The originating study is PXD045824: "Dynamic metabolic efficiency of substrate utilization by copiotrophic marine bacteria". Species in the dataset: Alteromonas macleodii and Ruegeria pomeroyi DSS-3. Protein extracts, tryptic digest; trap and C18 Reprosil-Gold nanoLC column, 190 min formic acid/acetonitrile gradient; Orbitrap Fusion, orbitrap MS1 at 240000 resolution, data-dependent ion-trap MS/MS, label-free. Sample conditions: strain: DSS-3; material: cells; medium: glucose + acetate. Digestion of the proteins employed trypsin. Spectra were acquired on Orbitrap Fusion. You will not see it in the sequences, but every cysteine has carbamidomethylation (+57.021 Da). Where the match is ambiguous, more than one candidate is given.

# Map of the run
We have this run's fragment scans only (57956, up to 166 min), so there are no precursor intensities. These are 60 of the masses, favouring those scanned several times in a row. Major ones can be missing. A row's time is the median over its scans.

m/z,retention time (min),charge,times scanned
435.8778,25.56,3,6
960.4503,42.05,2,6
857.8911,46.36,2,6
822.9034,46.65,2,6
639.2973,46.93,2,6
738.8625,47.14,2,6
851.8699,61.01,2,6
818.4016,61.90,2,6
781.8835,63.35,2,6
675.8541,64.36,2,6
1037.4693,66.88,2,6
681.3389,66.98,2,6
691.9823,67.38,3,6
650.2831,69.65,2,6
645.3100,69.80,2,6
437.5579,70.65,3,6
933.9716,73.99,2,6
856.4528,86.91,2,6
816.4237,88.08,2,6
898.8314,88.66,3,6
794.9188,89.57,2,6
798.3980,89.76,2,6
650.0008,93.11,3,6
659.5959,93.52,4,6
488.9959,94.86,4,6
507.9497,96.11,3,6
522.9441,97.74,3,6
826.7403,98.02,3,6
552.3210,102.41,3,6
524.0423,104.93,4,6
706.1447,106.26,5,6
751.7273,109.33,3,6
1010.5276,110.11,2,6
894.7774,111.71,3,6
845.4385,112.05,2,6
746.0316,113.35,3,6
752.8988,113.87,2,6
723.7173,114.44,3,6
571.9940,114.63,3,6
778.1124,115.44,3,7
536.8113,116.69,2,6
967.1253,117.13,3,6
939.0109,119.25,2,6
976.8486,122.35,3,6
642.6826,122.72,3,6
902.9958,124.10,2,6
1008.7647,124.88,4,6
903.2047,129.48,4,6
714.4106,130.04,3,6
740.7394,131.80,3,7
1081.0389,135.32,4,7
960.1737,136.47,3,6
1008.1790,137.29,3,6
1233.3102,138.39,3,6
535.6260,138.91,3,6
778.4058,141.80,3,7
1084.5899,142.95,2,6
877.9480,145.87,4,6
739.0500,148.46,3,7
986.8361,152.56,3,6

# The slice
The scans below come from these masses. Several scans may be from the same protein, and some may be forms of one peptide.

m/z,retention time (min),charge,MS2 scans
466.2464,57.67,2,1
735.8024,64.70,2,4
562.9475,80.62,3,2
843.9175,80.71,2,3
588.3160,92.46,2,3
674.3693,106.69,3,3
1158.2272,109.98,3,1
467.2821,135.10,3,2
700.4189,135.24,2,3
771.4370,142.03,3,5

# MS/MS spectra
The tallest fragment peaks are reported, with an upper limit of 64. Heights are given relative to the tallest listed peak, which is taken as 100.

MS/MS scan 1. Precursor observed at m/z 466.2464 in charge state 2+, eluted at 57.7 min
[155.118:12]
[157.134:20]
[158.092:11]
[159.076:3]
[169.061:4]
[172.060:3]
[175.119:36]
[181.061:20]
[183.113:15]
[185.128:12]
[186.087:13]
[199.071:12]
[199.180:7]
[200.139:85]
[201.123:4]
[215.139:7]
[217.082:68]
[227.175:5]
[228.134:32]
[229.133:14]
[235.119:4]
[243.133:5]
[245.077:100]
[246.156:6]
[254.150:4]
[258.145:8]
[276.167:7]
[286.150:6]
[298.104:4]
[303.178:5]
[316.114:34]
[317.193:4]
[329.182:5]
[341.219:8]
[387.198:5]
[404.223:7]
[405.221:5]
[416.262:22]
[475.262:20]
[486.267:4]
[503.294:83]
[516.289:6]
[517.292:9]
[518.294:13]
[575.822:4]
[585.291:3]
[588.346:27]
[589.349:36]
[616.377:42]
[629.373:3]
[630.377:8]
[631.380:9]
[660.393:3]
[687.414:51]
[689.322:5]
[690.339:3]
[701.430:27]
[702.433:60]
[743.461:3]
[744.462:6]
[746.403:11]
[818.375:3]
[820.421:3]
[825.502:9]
Peak identities: 175.12 is y1 | 246.16 is y2 | 416.26 is y4 | 503.29 is y5 | 616.38 is y6 | 687.41 is y7 | 245.08 is b2 | 316.11 is b3 | 158.09 is y1-17 | 486.27 is y5-17 | 298.10 is b3-18 | 217.08 is a2 | 157.13 is internal AL-28 | 183.11 is internal LS-18 | 185.13 is internal AL | 201.12 is internal LS | 258.15 is internal LSG | 329.18 is internal ALSG
ID: DEALSGLAR
Confidence: 0.98
Not ruled out: nothing close
From: Helicase, putative (SPO1417, Q5LTJ7)
Probably co-isolated: NIILATGAR [z=2] - 228.13 is b2 | 303.18 is y3 | 341.22 is b3 | 404.22 is y4 | 475.26 is y5 | 588.35 is y6 | 701.43 is y7

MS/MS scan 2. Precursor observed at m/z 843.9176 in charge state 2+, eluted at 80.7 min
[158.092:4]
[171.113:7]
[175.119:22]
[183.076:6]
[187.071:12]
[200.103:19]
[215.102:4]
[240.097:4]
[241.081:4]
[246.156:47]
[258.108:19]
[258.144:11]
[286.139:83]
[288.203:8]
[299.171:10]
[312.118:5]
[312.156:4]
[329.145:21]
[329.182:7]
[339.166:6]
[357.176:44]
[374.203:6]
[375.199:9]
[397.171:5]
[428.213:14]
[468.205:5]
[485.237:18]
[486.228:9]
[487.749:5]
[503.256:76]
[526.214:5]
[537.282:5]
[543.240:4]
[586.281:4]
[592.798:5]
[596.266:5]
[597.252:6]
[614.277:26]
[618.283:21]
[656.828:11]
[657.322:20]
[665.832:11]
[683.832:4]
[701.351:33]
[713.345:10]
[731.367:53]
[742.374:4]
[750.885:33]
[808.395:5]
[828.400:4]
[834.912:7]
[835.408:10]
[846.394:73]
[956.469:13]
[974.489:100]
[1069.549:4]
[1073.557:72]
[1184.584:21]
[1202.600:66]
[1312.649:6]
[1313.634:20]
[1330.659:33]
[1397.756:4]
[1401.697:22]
Peak identities: 175.12 is y1 | 246.16 is y2 | 375.20 is y3 | 503.26 is y4 | 618.28 is y5 | 731.37 is y6 | 846.39 is y7 | 974.49 is y8 | 487.75 is y8^2 | 1073.56 is y9 | 537.28 is y9^2 | 1202.60 is y10 | 1330.66 is y11 | 665.83 is y11^2 | 1401.70 is y12 | 701.35 is y12^2 | 750.89 is y13^2 | 808.40 is y14^2 | 187.07 is b2 | 286.14 is b3 | 357.18 is b4 | 485.24 is b5 | 614.28 is b6 | 713.35 is b7 | 956.47 is b9 | 1069.55 is b10 | 1184.58 is b11 | 592.80 is b11^2 | 656.83 is b12^2 | 158.09 is y1-17 | 486.23 is y4-17 | 1313.63 is y11-17 | 657.32 is y11-17^2 | 742.37 is y13-17^2 | 339.17 is b4-18 | 468.21 is b5-17 | 596.27 is b6-18 | 597.25 is b6-17 | 258.14 is a3 | 329.18 is a4 | 586.28 is a6 | 834.91 is prec-18^2 | 835.41 is prec-17^2 | 171.11 is internal VA | 200.10 is internal AQ | 215.10 is internal DV | 240.10 is internal QE-18 | 258.11 is internal QE | 299.17 is internal VAQ | 329.15 is internal AQE | 428.21 is internal VAQE
ID: ADVAQEVKDLDQEAR
Confidence: 0.99
Not ruled out: nothing close
From: Helicase, putative (SPO1417, Q5LTJ7)

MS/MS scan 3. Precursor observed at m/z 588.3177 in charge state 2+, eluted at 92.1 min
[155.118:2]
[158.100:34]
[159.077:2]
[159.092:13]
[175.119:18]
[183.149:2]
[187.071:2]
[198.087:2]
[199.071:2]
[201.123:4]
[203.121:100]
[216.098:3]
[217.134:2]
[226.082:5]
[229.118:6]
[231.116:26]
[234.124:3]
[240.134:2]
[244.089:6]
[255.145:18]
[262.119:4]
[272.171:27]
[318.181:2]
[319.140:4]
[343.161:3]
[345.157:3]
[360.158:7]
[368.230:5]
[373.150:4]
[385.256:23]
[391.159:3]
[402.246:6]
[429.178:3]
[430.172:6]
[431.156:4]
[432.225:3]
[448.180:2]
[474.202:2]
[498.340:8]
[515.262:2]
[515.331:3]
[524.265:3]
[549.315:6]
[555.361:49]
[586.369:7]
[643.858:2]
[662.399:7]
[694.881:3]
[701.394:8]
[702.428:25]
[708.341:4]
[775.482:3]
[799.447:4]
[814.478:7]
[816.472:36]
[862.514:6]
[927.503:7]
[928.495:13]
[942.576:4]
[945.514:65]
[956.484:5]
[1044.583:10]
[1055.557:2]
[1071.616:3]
Peak identities: 175.12 is y1 | 272.17 is y2 | 385.26 is y3 | 498.34 is y4 | 555.36 is y5 | 702.43 is y6 | 816.47 is y7 | 945.51 is y8 | 1044.58 is y9 | 231.12 is b2 | 360.16 is b3 | 474.20 is b4 | 255.15 is y2-17 | 368.23 is y3-17 | 799.45 is y7-17 | 927.50 is y8-18 | 928.50 is y8-17 | 203.12 is a2 | 201.12 is internal VE-28 | 229.12 is internal VE | 234.12 is internal NF-28 | 262.12 is internal NF | 318.18 is internal FGI | 319.14 is internal NFG | 343.16 is internal VEN | 373.15 is internal ENF-18 | 391.16 is internal ENF | 432.23 is internal NFGI | 448.18 is internal ENFG
ID: MVENFGILPR
Confidence: 0.99
Not ruled out: nothing close
From: Helicase, putative (SPO1417, Q5LTJ7)
Probably co-isolated: MGWTSQEKLDAIVQR [z=3] - 402.25 is y3 | 515.33 is y4 | 586.37 is y5 | 701.39 is y6 | 814.48 is y7 | 942.58 is y8 | 1071.62 is y9

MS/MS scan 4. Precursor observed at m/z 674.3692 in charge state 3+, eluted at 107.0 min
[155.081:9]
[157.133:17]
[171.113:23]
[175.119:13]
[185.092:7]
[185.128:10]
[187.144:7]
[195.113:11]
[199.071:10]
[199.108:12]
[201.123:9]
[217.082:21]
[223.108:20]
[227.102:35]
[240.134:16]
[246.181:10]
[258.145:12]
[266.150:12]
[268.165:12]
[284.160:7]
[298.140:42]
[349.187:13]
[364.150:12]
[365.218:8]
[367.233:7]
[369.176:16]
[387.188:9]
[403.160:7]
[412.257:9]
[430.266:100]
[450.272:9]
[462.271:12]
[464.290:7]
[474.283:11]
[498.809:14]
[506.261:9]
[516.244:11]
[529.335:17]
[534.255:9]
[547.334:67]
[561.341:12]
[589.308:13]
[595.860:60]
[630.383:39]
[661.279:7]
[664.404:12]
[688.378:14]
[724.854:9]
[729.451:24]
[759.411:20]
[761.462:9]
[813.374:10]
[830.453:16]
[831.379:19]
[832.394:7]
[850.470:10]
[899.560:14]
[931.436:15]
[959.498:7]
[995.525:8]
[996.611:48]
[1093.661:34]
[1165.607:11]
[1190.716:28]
Peak identities: 246.18 is y2 | 430.27 is y4 | 529.34 is y5 | 630.38 is y6 | 729.45 is y7 | 899.56 is y9 | 996.61 is y10 | 498.81 is y10^2 | 1093.66 is y11 | 547.33 is y11^2 | 1190.72 is y12 | 595.86 is y12^2 | 171.11 is b2 | 258.15 is b3 | 387.19 is b4 | 534.26 is b5 | 412.26 is y4-18 | 240.13 is b3-18 | 369.18 is b4-18 | 516.24 is b5-18 | 813.37 is b8-18 | 506.26 is a5 | 155.08 is internal PG | 185.09 is internal PS | 195.11 is internal PP | 199.07 is internal SE-18 | 199.11 is internal PE-28 | 201.12 is internal LS | 217.08 is internal SE | 227.10 is internal PE | 266.15 is internal APP | 268.17 is internal PGL | 284.16 is internal VPS | 298.14 is internal PEA | 349.19 is internal PPPG | 364.15 is internal SEF | 365.22 is internal PPGL | 367.23 is internal PGLV | 462.27 is internal PPPGL | 464.29 is internal PPGLV | 561.34 is internal PPPGLV
ID: GLSEFPEAPPPGLVTVPSVK
Confidence: 0.99
Not ruled out: nothing close
From: Helicase, putative (SPO1417, Q5LTJ7)
Probably co-isolated: KALTETDGDMEAAVDWLR [z=3] - 175.12 is y1 | 474.28 is y3 | 589.31 is y4 | 688.38 is y5 | 759.41 is y6 | 830.45 is y7 | 931.44 is b9 | 959.50 is y8

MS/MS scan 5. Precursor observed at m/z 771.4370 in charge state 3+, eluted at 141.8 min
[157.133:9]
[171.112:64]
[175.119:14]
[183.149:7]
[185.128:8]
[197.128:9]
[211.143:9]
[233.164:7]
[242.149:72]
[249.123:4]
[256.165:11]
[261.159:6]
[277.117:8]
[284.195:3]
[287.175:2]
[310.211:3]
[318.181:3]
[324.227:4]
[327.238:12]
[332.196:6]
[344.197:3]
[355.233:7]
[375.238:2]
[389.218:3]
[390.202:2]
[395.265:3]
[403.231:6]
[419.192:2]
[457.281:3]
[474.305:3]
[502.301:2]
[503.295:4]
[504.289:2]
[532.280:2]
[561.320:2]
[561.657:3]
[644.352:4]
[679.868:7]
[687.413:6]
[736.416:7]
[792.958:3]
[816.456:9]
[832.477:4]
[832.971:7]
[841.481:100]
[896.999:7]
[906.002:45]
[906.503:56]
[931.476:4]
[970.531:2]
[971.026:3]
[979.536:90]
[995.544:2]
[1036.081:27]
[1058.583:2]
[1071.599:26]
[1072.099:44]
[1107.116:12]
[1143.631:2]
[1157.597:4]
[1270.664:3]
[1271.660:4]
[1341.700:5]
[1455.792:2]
Relative to scan 1, this peptide measures about 1380.81 Da heavier. Shared peaks include scan 1's y1, y5 and y7.
Peak identities: 175.12 is y1 | 503.30 is y5 | 687.41 is y7 | 816.46 is y8 | 931.48 is y9 | 644.35 is y12^2 | 679.87 is y13^2 | 736.42 is y14^2 | 792.96 is y15^2 | 906.00 is y17^2 | 979.54 is y18^2 | 1036.08 is y19^2 | 1071.60 is y20^2 | 1107.12 is y21^2 | 171.11 is b2 | 242.15 is b3 | 355.23 is b4 | 502.30 is b5 | 841.48 is b8 | 1157.60 is y11-17 | 1270.66 is y12-17 | 1341.70 is y13-17 | 832.48 is y16-18^2 | 832.97 is y16-17^2 | 970.53 is y18-18^2 | 971.03 is y18-17^2 | 897.00 is b17-17^2 | 327.24 is a4 | 474.31 is a5 | 157.13 is internal AL-28 | 183.15 is internal PL-28 | 185.13 is internal AL | 211.14 is internal PL | 233.16 is internal LF-28 | 249.12 is internal FE-28 | 256.17 is internal AAL | 261.16 is internal LF | 277.12 is internal FE | 324.23 is internal PLL | 332.20 is internal ALF | 390.20 is internal LFE | 395.27 is internal PLLA | 403.23 is internal AALF | 906.50 is y17^2+i | 1072.10 is y20^2+i | 1271.66 is y12-17+i
ID: VAALFEPLLALSRDEALSGLAR
Confidence: 0.99
Not ruled out: nothing close
From: Helicase, putative (SPO1417, Q5LTJ7)

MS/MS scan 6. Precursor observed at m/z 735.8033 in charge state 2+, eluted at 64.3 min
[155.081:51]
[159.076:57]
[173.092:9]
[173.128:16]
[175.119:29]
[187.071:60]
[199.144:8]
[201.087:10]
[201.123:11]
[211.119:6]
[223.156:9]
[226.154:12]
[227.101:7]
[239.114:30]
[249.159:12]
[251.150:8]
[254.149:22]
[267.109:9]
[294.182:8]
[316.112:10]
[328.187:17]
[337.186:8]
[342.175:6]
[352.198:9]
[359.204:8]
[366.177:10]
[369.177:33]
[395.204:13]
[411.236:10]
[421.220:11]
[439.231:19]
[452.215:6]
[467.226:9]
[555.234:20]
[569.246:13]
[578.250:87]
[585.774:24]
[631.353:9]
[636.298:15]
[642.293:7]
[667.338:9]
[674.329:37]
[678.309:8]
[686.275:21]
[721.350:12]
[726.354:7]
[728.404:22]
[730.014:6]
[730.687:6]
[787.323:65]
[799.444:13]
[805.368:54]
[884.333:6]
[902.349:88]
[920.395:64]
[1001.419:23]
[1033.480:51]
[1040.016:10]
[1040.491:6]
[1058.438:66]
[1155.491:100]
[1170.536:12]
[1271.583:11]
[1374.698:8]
Peak identities: 175.12 is y1 | 395.20 is y3 | 555.23 is y4 | 686.28 is y5 | 787.32 is y6 | 902.35 is y7 | 1001.42 is y8 | 1058.44 is y9 | 1155.49 is y10 | 578.25 is y10^2 | 187.07 is b2 | 316.11 is b3 | 884.33 is y7-18 | 159.08 is a2 | 155.08 is internal PG | 173.09 is internal AE-28 | 201.09 is internal AE | 227.10 is internal EP | 254.15 is internal PGV | 369.18 is internal PGVD
ID: DAEPGVDTMCGYR
Confidence: 0.99
Not ruled out: nothing close
From: Helicase, putative (SPO1417, Q5LTJ7)

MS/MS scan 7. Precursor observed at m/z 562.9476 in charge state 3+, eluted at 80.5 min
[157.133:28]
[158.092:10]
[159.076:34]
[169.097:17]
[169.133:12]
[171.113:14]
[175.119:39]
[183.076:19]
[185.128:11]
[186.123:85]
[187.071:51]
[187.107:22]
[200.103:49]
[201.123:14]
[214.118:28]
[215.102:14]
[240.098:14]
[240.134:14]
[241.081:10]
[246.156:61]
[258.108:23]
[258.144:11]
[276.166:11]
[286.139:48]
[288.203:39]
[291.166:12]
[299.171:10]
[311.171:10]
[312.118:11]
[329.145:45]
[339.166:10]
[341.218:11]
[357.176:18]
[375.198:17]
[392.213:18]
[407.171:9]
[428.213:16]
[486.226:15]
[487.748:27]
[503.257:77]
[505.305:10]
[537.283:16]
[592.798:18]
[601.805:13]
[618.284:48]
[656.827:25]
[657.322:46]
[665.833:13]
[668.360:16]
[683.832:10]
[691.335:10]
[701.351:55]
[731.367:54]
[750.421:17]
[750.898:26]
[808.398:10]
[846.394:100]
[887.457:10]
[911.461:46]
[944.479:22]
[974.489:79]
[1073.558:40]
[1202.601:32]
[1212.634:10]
The same neutral mass as scan 2, at another charge and at about the same time. Recurring here: that scan's y8, y8^2, y9, y9^2, y10, y11^2, y12^2 and y14^2.
Peak identities: 175.12 is y1 | 246.16 is y2 | 375.20 is y3 | 503.26 is y4 | 618.28 is y5 | 731.37 is y6 | 846.39 is y7 | 974.49 is y8 | 487.75 is y8^2 | 1073.56 is y9 | 537.28 is y9^2 | 1202.60 is y10 | 601.81 is y10^2 | 665.83 is y11^2 | 701.35 is y12^2 | 808.40 is y14^2 | 187.07 is b2 | 286.14 is b3 | 357.18 is b4 | 592.80 is b11^2 | 656.83 is b12^2 | 158.09 is y1-17 | 486.23 is y4-17 | 657.32 is y11-17^2 | 339.17 is b4-18 | 159.08 is a2 | 258.14 is a3 | 171.11 is internal VA | 187.11 is internal DV-28 | 200.10 is internal AQ | 215.10 is internal DV | 240.10 is internal QE-18 | 258.11 is internal QE | 299.17 is internal VAQ | 329.15 is internal AQE | 428.21 is internal VAQE
ID: ADVAQEVKDLDQEAR
Confidence: 0.99
Not ruled out: nothing close
From: Helicase, putative (SPO1417, Q5LTJ7)

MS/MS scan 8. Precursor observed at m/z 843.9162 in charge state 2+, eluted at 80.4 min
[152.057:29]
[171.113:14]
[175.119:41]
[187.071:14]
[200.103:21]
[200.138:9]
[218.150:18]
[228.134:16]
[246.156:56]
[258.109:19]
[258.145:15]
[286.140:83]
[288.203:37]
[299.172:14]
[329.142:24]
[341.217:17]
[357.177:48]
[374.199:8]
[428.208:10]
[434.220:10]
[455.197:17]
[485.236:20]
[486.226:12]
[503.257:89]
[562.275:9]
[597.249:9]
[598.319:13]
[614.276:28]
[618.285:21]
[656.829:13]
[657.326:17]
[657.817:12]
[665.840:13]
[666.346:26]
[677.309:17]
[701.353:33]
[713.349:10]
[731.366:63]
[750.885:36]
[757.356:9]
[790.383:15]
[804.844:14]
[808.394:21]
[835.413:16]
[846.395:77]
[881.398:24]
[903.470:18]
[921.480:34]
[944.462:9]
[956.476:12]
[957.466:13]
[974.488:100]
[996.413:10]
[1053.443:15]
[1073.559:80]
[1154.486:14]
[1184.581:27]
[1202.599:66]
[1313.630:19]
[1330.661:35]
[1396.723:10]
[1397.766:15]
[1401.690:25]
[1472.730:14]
Same precursor as scan 2 and at about the same time. Shared peaks include scan 2's y9, y10, y11, y11^2, y12, y12^2, y13^2 and y14^2.
Peak identities: 175.12 is y1 | 246.16 is y2 | 503.26 is y4 | 618.29 is y5 | 731.37 is y6 | 846.40 is y7 | 974.49 is y8 | 1073.56 is y9 | 1202.60 is y10 | 1330.66 is y11 | 665.84 is y11^2 | 1401.69 is y12 | 701.35 is y12^2 | 750.89 is y13^2 | 808.39 is y14^2 | 187.07 is b2 | 286.14 is b3 | 357.18 is b4 | 485.24 is b5 | 614.28 is b6 | 713.35 is b7 | 956.48 is b9 | 1184.58 is b11 | 656.83 is b12^2 | 486.23 is y4-17 | 957.47 is y8-17 | 1313.63 is y11-17 | 657.33 is y11-17^2 | 597.25 is b6-17 | 258.15 is a3 | 835.41 is prec-17^2 | 200.10 is internal AQ | 258.11 is internal QE | 299.17 is internal VAQ
ID: ADVAQEVKDLDQEAR
Confidence: 0.99
Not ruled out: nothing close
From: Helicase, putative (SPO1417, Q5LTJ7)
Probably co-isolated: LGVENGHTLPPMETGDGFDQTDAK [z=3] - 171.11 is b2 | 218.15 is y2 | 677.31 is y6 | 881.40 is y8 | 921.48 is b9 | 1053.44 is y10

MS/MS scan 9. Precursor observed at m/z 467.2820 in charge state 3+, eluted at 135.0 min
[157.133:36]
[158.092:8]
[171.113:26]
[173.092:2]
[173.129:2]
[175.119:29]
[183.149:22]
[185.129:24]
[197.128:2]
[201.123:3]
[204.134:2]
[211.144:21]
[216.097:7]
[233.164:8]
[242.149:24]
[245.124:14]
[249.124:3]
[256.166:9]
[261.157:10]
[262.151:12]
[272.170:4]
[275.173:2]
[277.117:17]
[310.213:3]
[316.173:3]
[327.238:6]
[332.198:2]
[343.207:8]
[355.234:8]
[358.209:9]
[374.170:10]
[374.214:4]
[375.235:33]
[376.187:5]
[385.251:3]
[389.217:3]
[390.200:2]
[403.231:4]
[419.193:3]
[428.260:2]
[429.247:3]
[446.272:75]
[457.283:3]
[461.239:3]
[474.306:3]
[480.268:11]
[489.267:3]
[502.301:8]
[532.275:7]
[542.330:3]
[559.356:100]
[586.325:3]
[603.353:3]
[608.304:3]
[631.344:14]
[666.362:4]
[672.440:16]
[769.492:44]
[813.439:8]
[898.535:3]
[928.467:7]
Against scan 5, the neutral mass is about 912.47 Da lighter. The peaks in common include that scan's b2, b3, b4, b5 and y1.
Peak identities: 175.12 is y1 | 262.15 is y2 | 375.24 is y3 | 446.27 is y4 | 559.36 is y5 | 672.44 is y6 | 769.49 is y7 | 385.25 is y7^2 | 898.54 is y8 | 171.11 is b2 | 242.15 is b3 | 355.23 is b4 | 502.30 is b5 | 631.34 is b6 | 158.09 is y1-17 | 245.12 is y2-17 | 358.21 is y3-17 | 428.26 is y4-18 | 429.25 is y4-17 | 542.33 is y5-17 | 327.24 is a4 | 474.31 is a5 | 603.35 is a6 | 157.13 is internal AL-28 | 173.13 is internal LS-28 | 183.15 is internal PL-28 | 185.13 is internal AL | 201.12 is internal LS | 211.14 is internal PL | 233.16 is internal LF-28 | 249.12 is internal FE-28 | 256.17 is internal AAL | 261.16 is internal LF | 277.12 is internal FE | 332.20 is internal ALF | 374.17 is internal FEP | 390.20 is internal LFE | 403.23 is internal AALF | 461.24 is internal ALFE
ID: VAALFEPLLALSR
Confidence: 0.99
Not ruled out: nothing close
From: Helicase, putative (SPO1417, Q5LTJ7)

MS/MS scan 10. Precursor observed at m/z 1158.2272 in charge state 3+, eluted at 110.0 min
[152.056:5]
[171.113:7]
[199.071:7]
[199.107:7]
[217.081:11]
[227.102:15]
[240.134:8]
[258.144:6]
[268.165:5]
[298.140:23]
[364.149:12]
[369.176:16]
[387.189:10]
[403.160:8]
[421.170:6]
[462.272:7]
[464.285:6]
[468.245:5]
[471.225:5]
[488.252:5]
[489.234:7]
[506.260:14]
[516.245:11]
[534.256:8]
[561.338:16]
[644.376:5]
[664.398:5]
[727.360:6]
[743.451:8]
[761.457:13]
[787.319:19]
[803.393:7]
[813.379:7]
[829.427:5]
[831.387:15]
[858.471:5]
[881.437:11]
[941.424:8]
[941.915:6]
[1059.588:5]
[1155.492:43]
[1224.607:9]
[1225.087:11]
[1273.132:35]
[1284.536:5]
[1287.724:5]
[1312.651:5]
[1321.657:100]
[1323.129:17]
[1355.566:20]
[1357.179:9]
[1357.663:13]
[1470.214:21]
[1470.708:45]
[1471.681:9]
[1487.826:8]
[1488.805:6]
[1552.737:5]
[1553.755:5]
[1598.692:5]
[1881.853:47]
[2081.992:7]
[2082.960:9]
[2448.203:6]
Against scan 4, this peptide measures about 1451.57 Da heavier. The peaks in common include that scan's b2, b3, b4 and b5. Moved by the same mass, divided by the ion's charge: scan 4's y4 to 1881.85 (y17 here), y6 to 2081.99 (y19 here), y10 to 2448.20 (y23 here), y10^2 to 1224.61 (y23^2 here), y11^2 to 1273.13 (y24^2 here).
Peak identities: 787.32 is y6 | 1155.49 is y10 | 1284.54 is y11 | 1355.57 is y12 | 1598.69 is y14 | 1881.85 is y17 | 941.42 is y17^2 | 2081.99 is y19 | 2448.20 is y23 | 1224.61 is y23^2 | 1273.13 is y24^2 | 1321.66 is y25^2 | 1357.18 is y26^2 | 1470.21 is y28^2 | 171.11 is b2 | 258.14 is b3 | 387.19 is b4 | 534.26 is b5 | 831.39 is b8 | 1312.65 is y25-18^2 | 240.13 is b3-18 | 369.18 is b4-18 | 516.25 is b5-18 | 813.38 is b8-18 | 506.26 is a5 | 803.39 is a8 | 199.07 is internal SE-18 | 199.11 is internal PE-28 | 217.08 is internal SE | 227.10 is internal PE | 268.17 is internal PGL | 298.14 is internal PEA | 364.15 is internal SEF | 462.27 is internal PPPGL | 464.29 is internal PPGLV | 561.34 is internal PPPGLV | 1470.71 is y28^2+i
ID: GLSEFPEAPPPGLVTVPSVKDAEPGVDTMCGYR
Confidence: 0.90
Not ruled out: nothing close
From: Helicase, putative (SPO1417, Q5LTJ7)

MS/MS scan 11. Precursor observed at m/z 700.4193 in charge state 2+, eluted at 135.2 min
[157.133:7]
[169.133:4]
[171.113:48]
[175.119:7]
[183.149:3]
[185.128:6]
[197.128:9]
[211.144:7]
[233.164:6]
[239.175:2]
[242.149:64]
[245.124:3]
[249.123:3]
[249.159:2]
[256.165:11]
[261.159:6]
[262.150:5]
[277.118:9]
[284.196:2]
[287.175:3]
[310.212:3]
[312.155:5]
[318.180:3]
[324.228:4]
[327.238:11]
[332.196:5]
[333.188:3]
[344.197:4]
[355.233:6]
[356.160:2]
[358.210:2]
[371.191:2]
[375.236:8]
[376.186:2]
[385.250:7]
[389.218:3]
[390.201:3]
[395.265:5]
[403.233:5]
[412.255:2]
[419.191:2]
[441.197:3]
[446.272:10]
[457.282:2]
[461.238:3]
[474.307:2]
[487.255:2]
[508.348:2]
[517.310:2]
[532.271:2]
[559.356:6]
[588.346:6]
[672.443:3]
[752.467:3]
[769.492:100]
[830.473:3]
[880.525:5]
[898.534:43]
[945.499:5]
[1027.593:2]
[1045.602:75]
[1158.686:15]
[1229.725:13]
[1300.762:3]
The same neutral mass as scan 9, at another charge and at about the same time. Shared peaks include scan 9's y2, y3, y4, y5, y6, y7, y7^2 and y8.
Peak identities: 175.12 is y1 | 262.15 is y2 | 375.24 is y3 | 446.27 is y4 | 559.36 is y5 | 672.44 is y6 | 769.49 is y7 | 385.25 is y7^2 | 898.53 is y8 | 1045.60 is y9 | 1158.69 is y10 | 1229.73 is y11 | 1300.76 is y12 | 171.11 is b2 | 242.15 is b3 | 355.23 is b4 | 245.12 is y2-17 | 358.21 is y3-17 | 752.47 is y7-17 | 880.53 is y8-18 | 1027.59 is y9-18 | 327.24 is a4 | 157.13 is internal AL-28 | 183.15 is internal PL-28 | 185.13 is internal AL | 211.14 is internal PL | 233.16 is internal LF-28 | 249.12 is internal FE-28 | 256.17 is internal AAL | 261.16 is internal LF | 277.12 is internal FE | 324.23 is internal PLL | 332.20 is internal ALF | 390.20 is internal LFE | 395.27 is internal PLLA | 403.23 is internal AALF | 461.24 is internal ALFE | 487.26 is internal LFEP | 508.35 is internal PLLAL
ID: VAALFEPLLALSR
Confidence: 0.99
Not ruled out: nothing close
From: Helicase, putative (SPO1417, Q5LTJ7)

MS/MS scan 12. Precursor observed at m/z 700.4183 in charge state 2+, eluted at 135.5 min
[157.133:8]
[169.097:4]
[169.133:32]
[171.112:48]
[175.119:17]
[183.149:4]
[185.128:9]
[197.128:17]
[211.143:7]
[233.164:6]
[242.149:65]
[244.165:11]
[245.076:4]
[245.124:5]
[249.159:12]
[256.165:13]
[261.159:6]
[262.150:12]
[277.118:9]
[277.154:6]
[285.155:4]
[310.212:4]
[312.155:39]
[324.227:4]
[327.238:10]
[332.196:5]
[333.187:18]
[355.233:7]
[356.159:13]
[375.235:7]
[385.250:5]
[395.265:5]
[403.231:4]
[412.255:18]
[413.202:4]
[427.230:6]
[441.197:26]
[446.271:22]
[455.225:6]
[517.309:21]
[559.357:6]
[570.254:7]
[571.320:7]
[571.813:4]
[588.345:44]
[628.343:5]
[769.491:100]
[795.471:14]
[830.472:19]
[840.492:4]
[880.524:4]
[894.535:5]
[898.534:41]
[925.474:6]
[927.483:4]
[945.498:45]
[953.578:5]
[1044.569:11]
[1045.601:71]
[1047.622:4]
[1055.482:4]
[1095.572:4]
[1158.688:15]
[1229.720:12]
Same precursor as scan 11 and at about the same time. Recurring here: scan 11's y4, y5, y7, y7^2, y8, y9, y10 and y11.
Peak identities: 175.12 is y1 | 262.15 is y2 | 375.24 is y3 | 446.27 is y4 | 559.36 is y5 | 769.49 is y7 | 385.25 is y7^2 | 898.53 is y8 | 1045.60 is y9 | 1158.69 is y10 | 1229.72 is y11 | 171.11 is b2 | 242.15 is b3 | 355.23 is b4 | 245.12 is y2-17 | 880.52 is y8-18 | 327.24 is a4 | 157.13 is internal AL-28 | 183.15 is internal PL-28 | 185.13 is internal AL | 211.14 is internal PL | 233.16 is internal LF-28 | 256.17 is internal AAL | 261.16 is internal LF | 277.12 is internal FE | 324.23 is internal PLL | 332.20 is internal ALF | 395.27 is internal PLLA | 403.23 is internal AALF
ID: VAALFEPLLALSR
Confidence: 0.99
Not ruled out: nothing close
From: Helicase, putative (SPO1417, Q5LTJ7)
Probably co-isolated: IGGGVAGDVGAALGLVGINVPAPK [z=3] - 244.17 is y2 | 285.16 is b4 | 412.26 is y4 | 795.47 is y8 | 894.54 is y9 | 925.47 is b12 | 1095.57 is b14

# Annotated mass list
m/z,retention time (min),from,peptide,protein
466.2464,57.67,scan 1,DEALSGLAR,"Helicase, putative (Q5LTJ7)"
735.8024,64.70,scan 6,DAEPGVDTMCGYR,"Helicase, putative (Q5LTJ7)"
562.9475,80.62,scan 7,ADVAQEVKDLDQEAR,"Helicase, putative (Q5LTJ7)"
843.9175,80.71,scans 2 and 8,ADVAQEVKDLDQEAR,"Helicase, putative (Q5LTJ7)"
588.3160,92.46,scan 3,MVENFGILPR,"Helicase, putative (Q5LTJ7)"
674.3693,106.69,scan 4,GLSEFPEAPPPGLVTVPSVK,"Helicase, putative (Q5LTJ7)"
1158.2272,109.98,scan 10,GLSEFPEAPPPGLVTVPSVKDAEPGVDTMCGYR,"Helicase, putative (Q5LTJ7)"
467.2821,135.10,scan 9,VAALFEPLLALSR,"Helicase, putative (Q5LTJ7)"
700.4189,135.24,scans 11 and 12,VAALFEPLLALSR,"Helicase, putative (Q5LTJ7)"
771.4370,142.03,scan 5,VAALFEPLLALSRDEALSGLAR,"Helicase, putative (Q5LTJ7)"

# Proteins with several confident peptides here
- Scans 1, 2, 3, 4, 5, 6, 7, 8, 9, 10, 11 and 12: 8 peptides of Helicase, putative (SPO1417, Q5LTJ7). These scans cover residues 607-628, 634-658 and 696-728 of its 959 residues.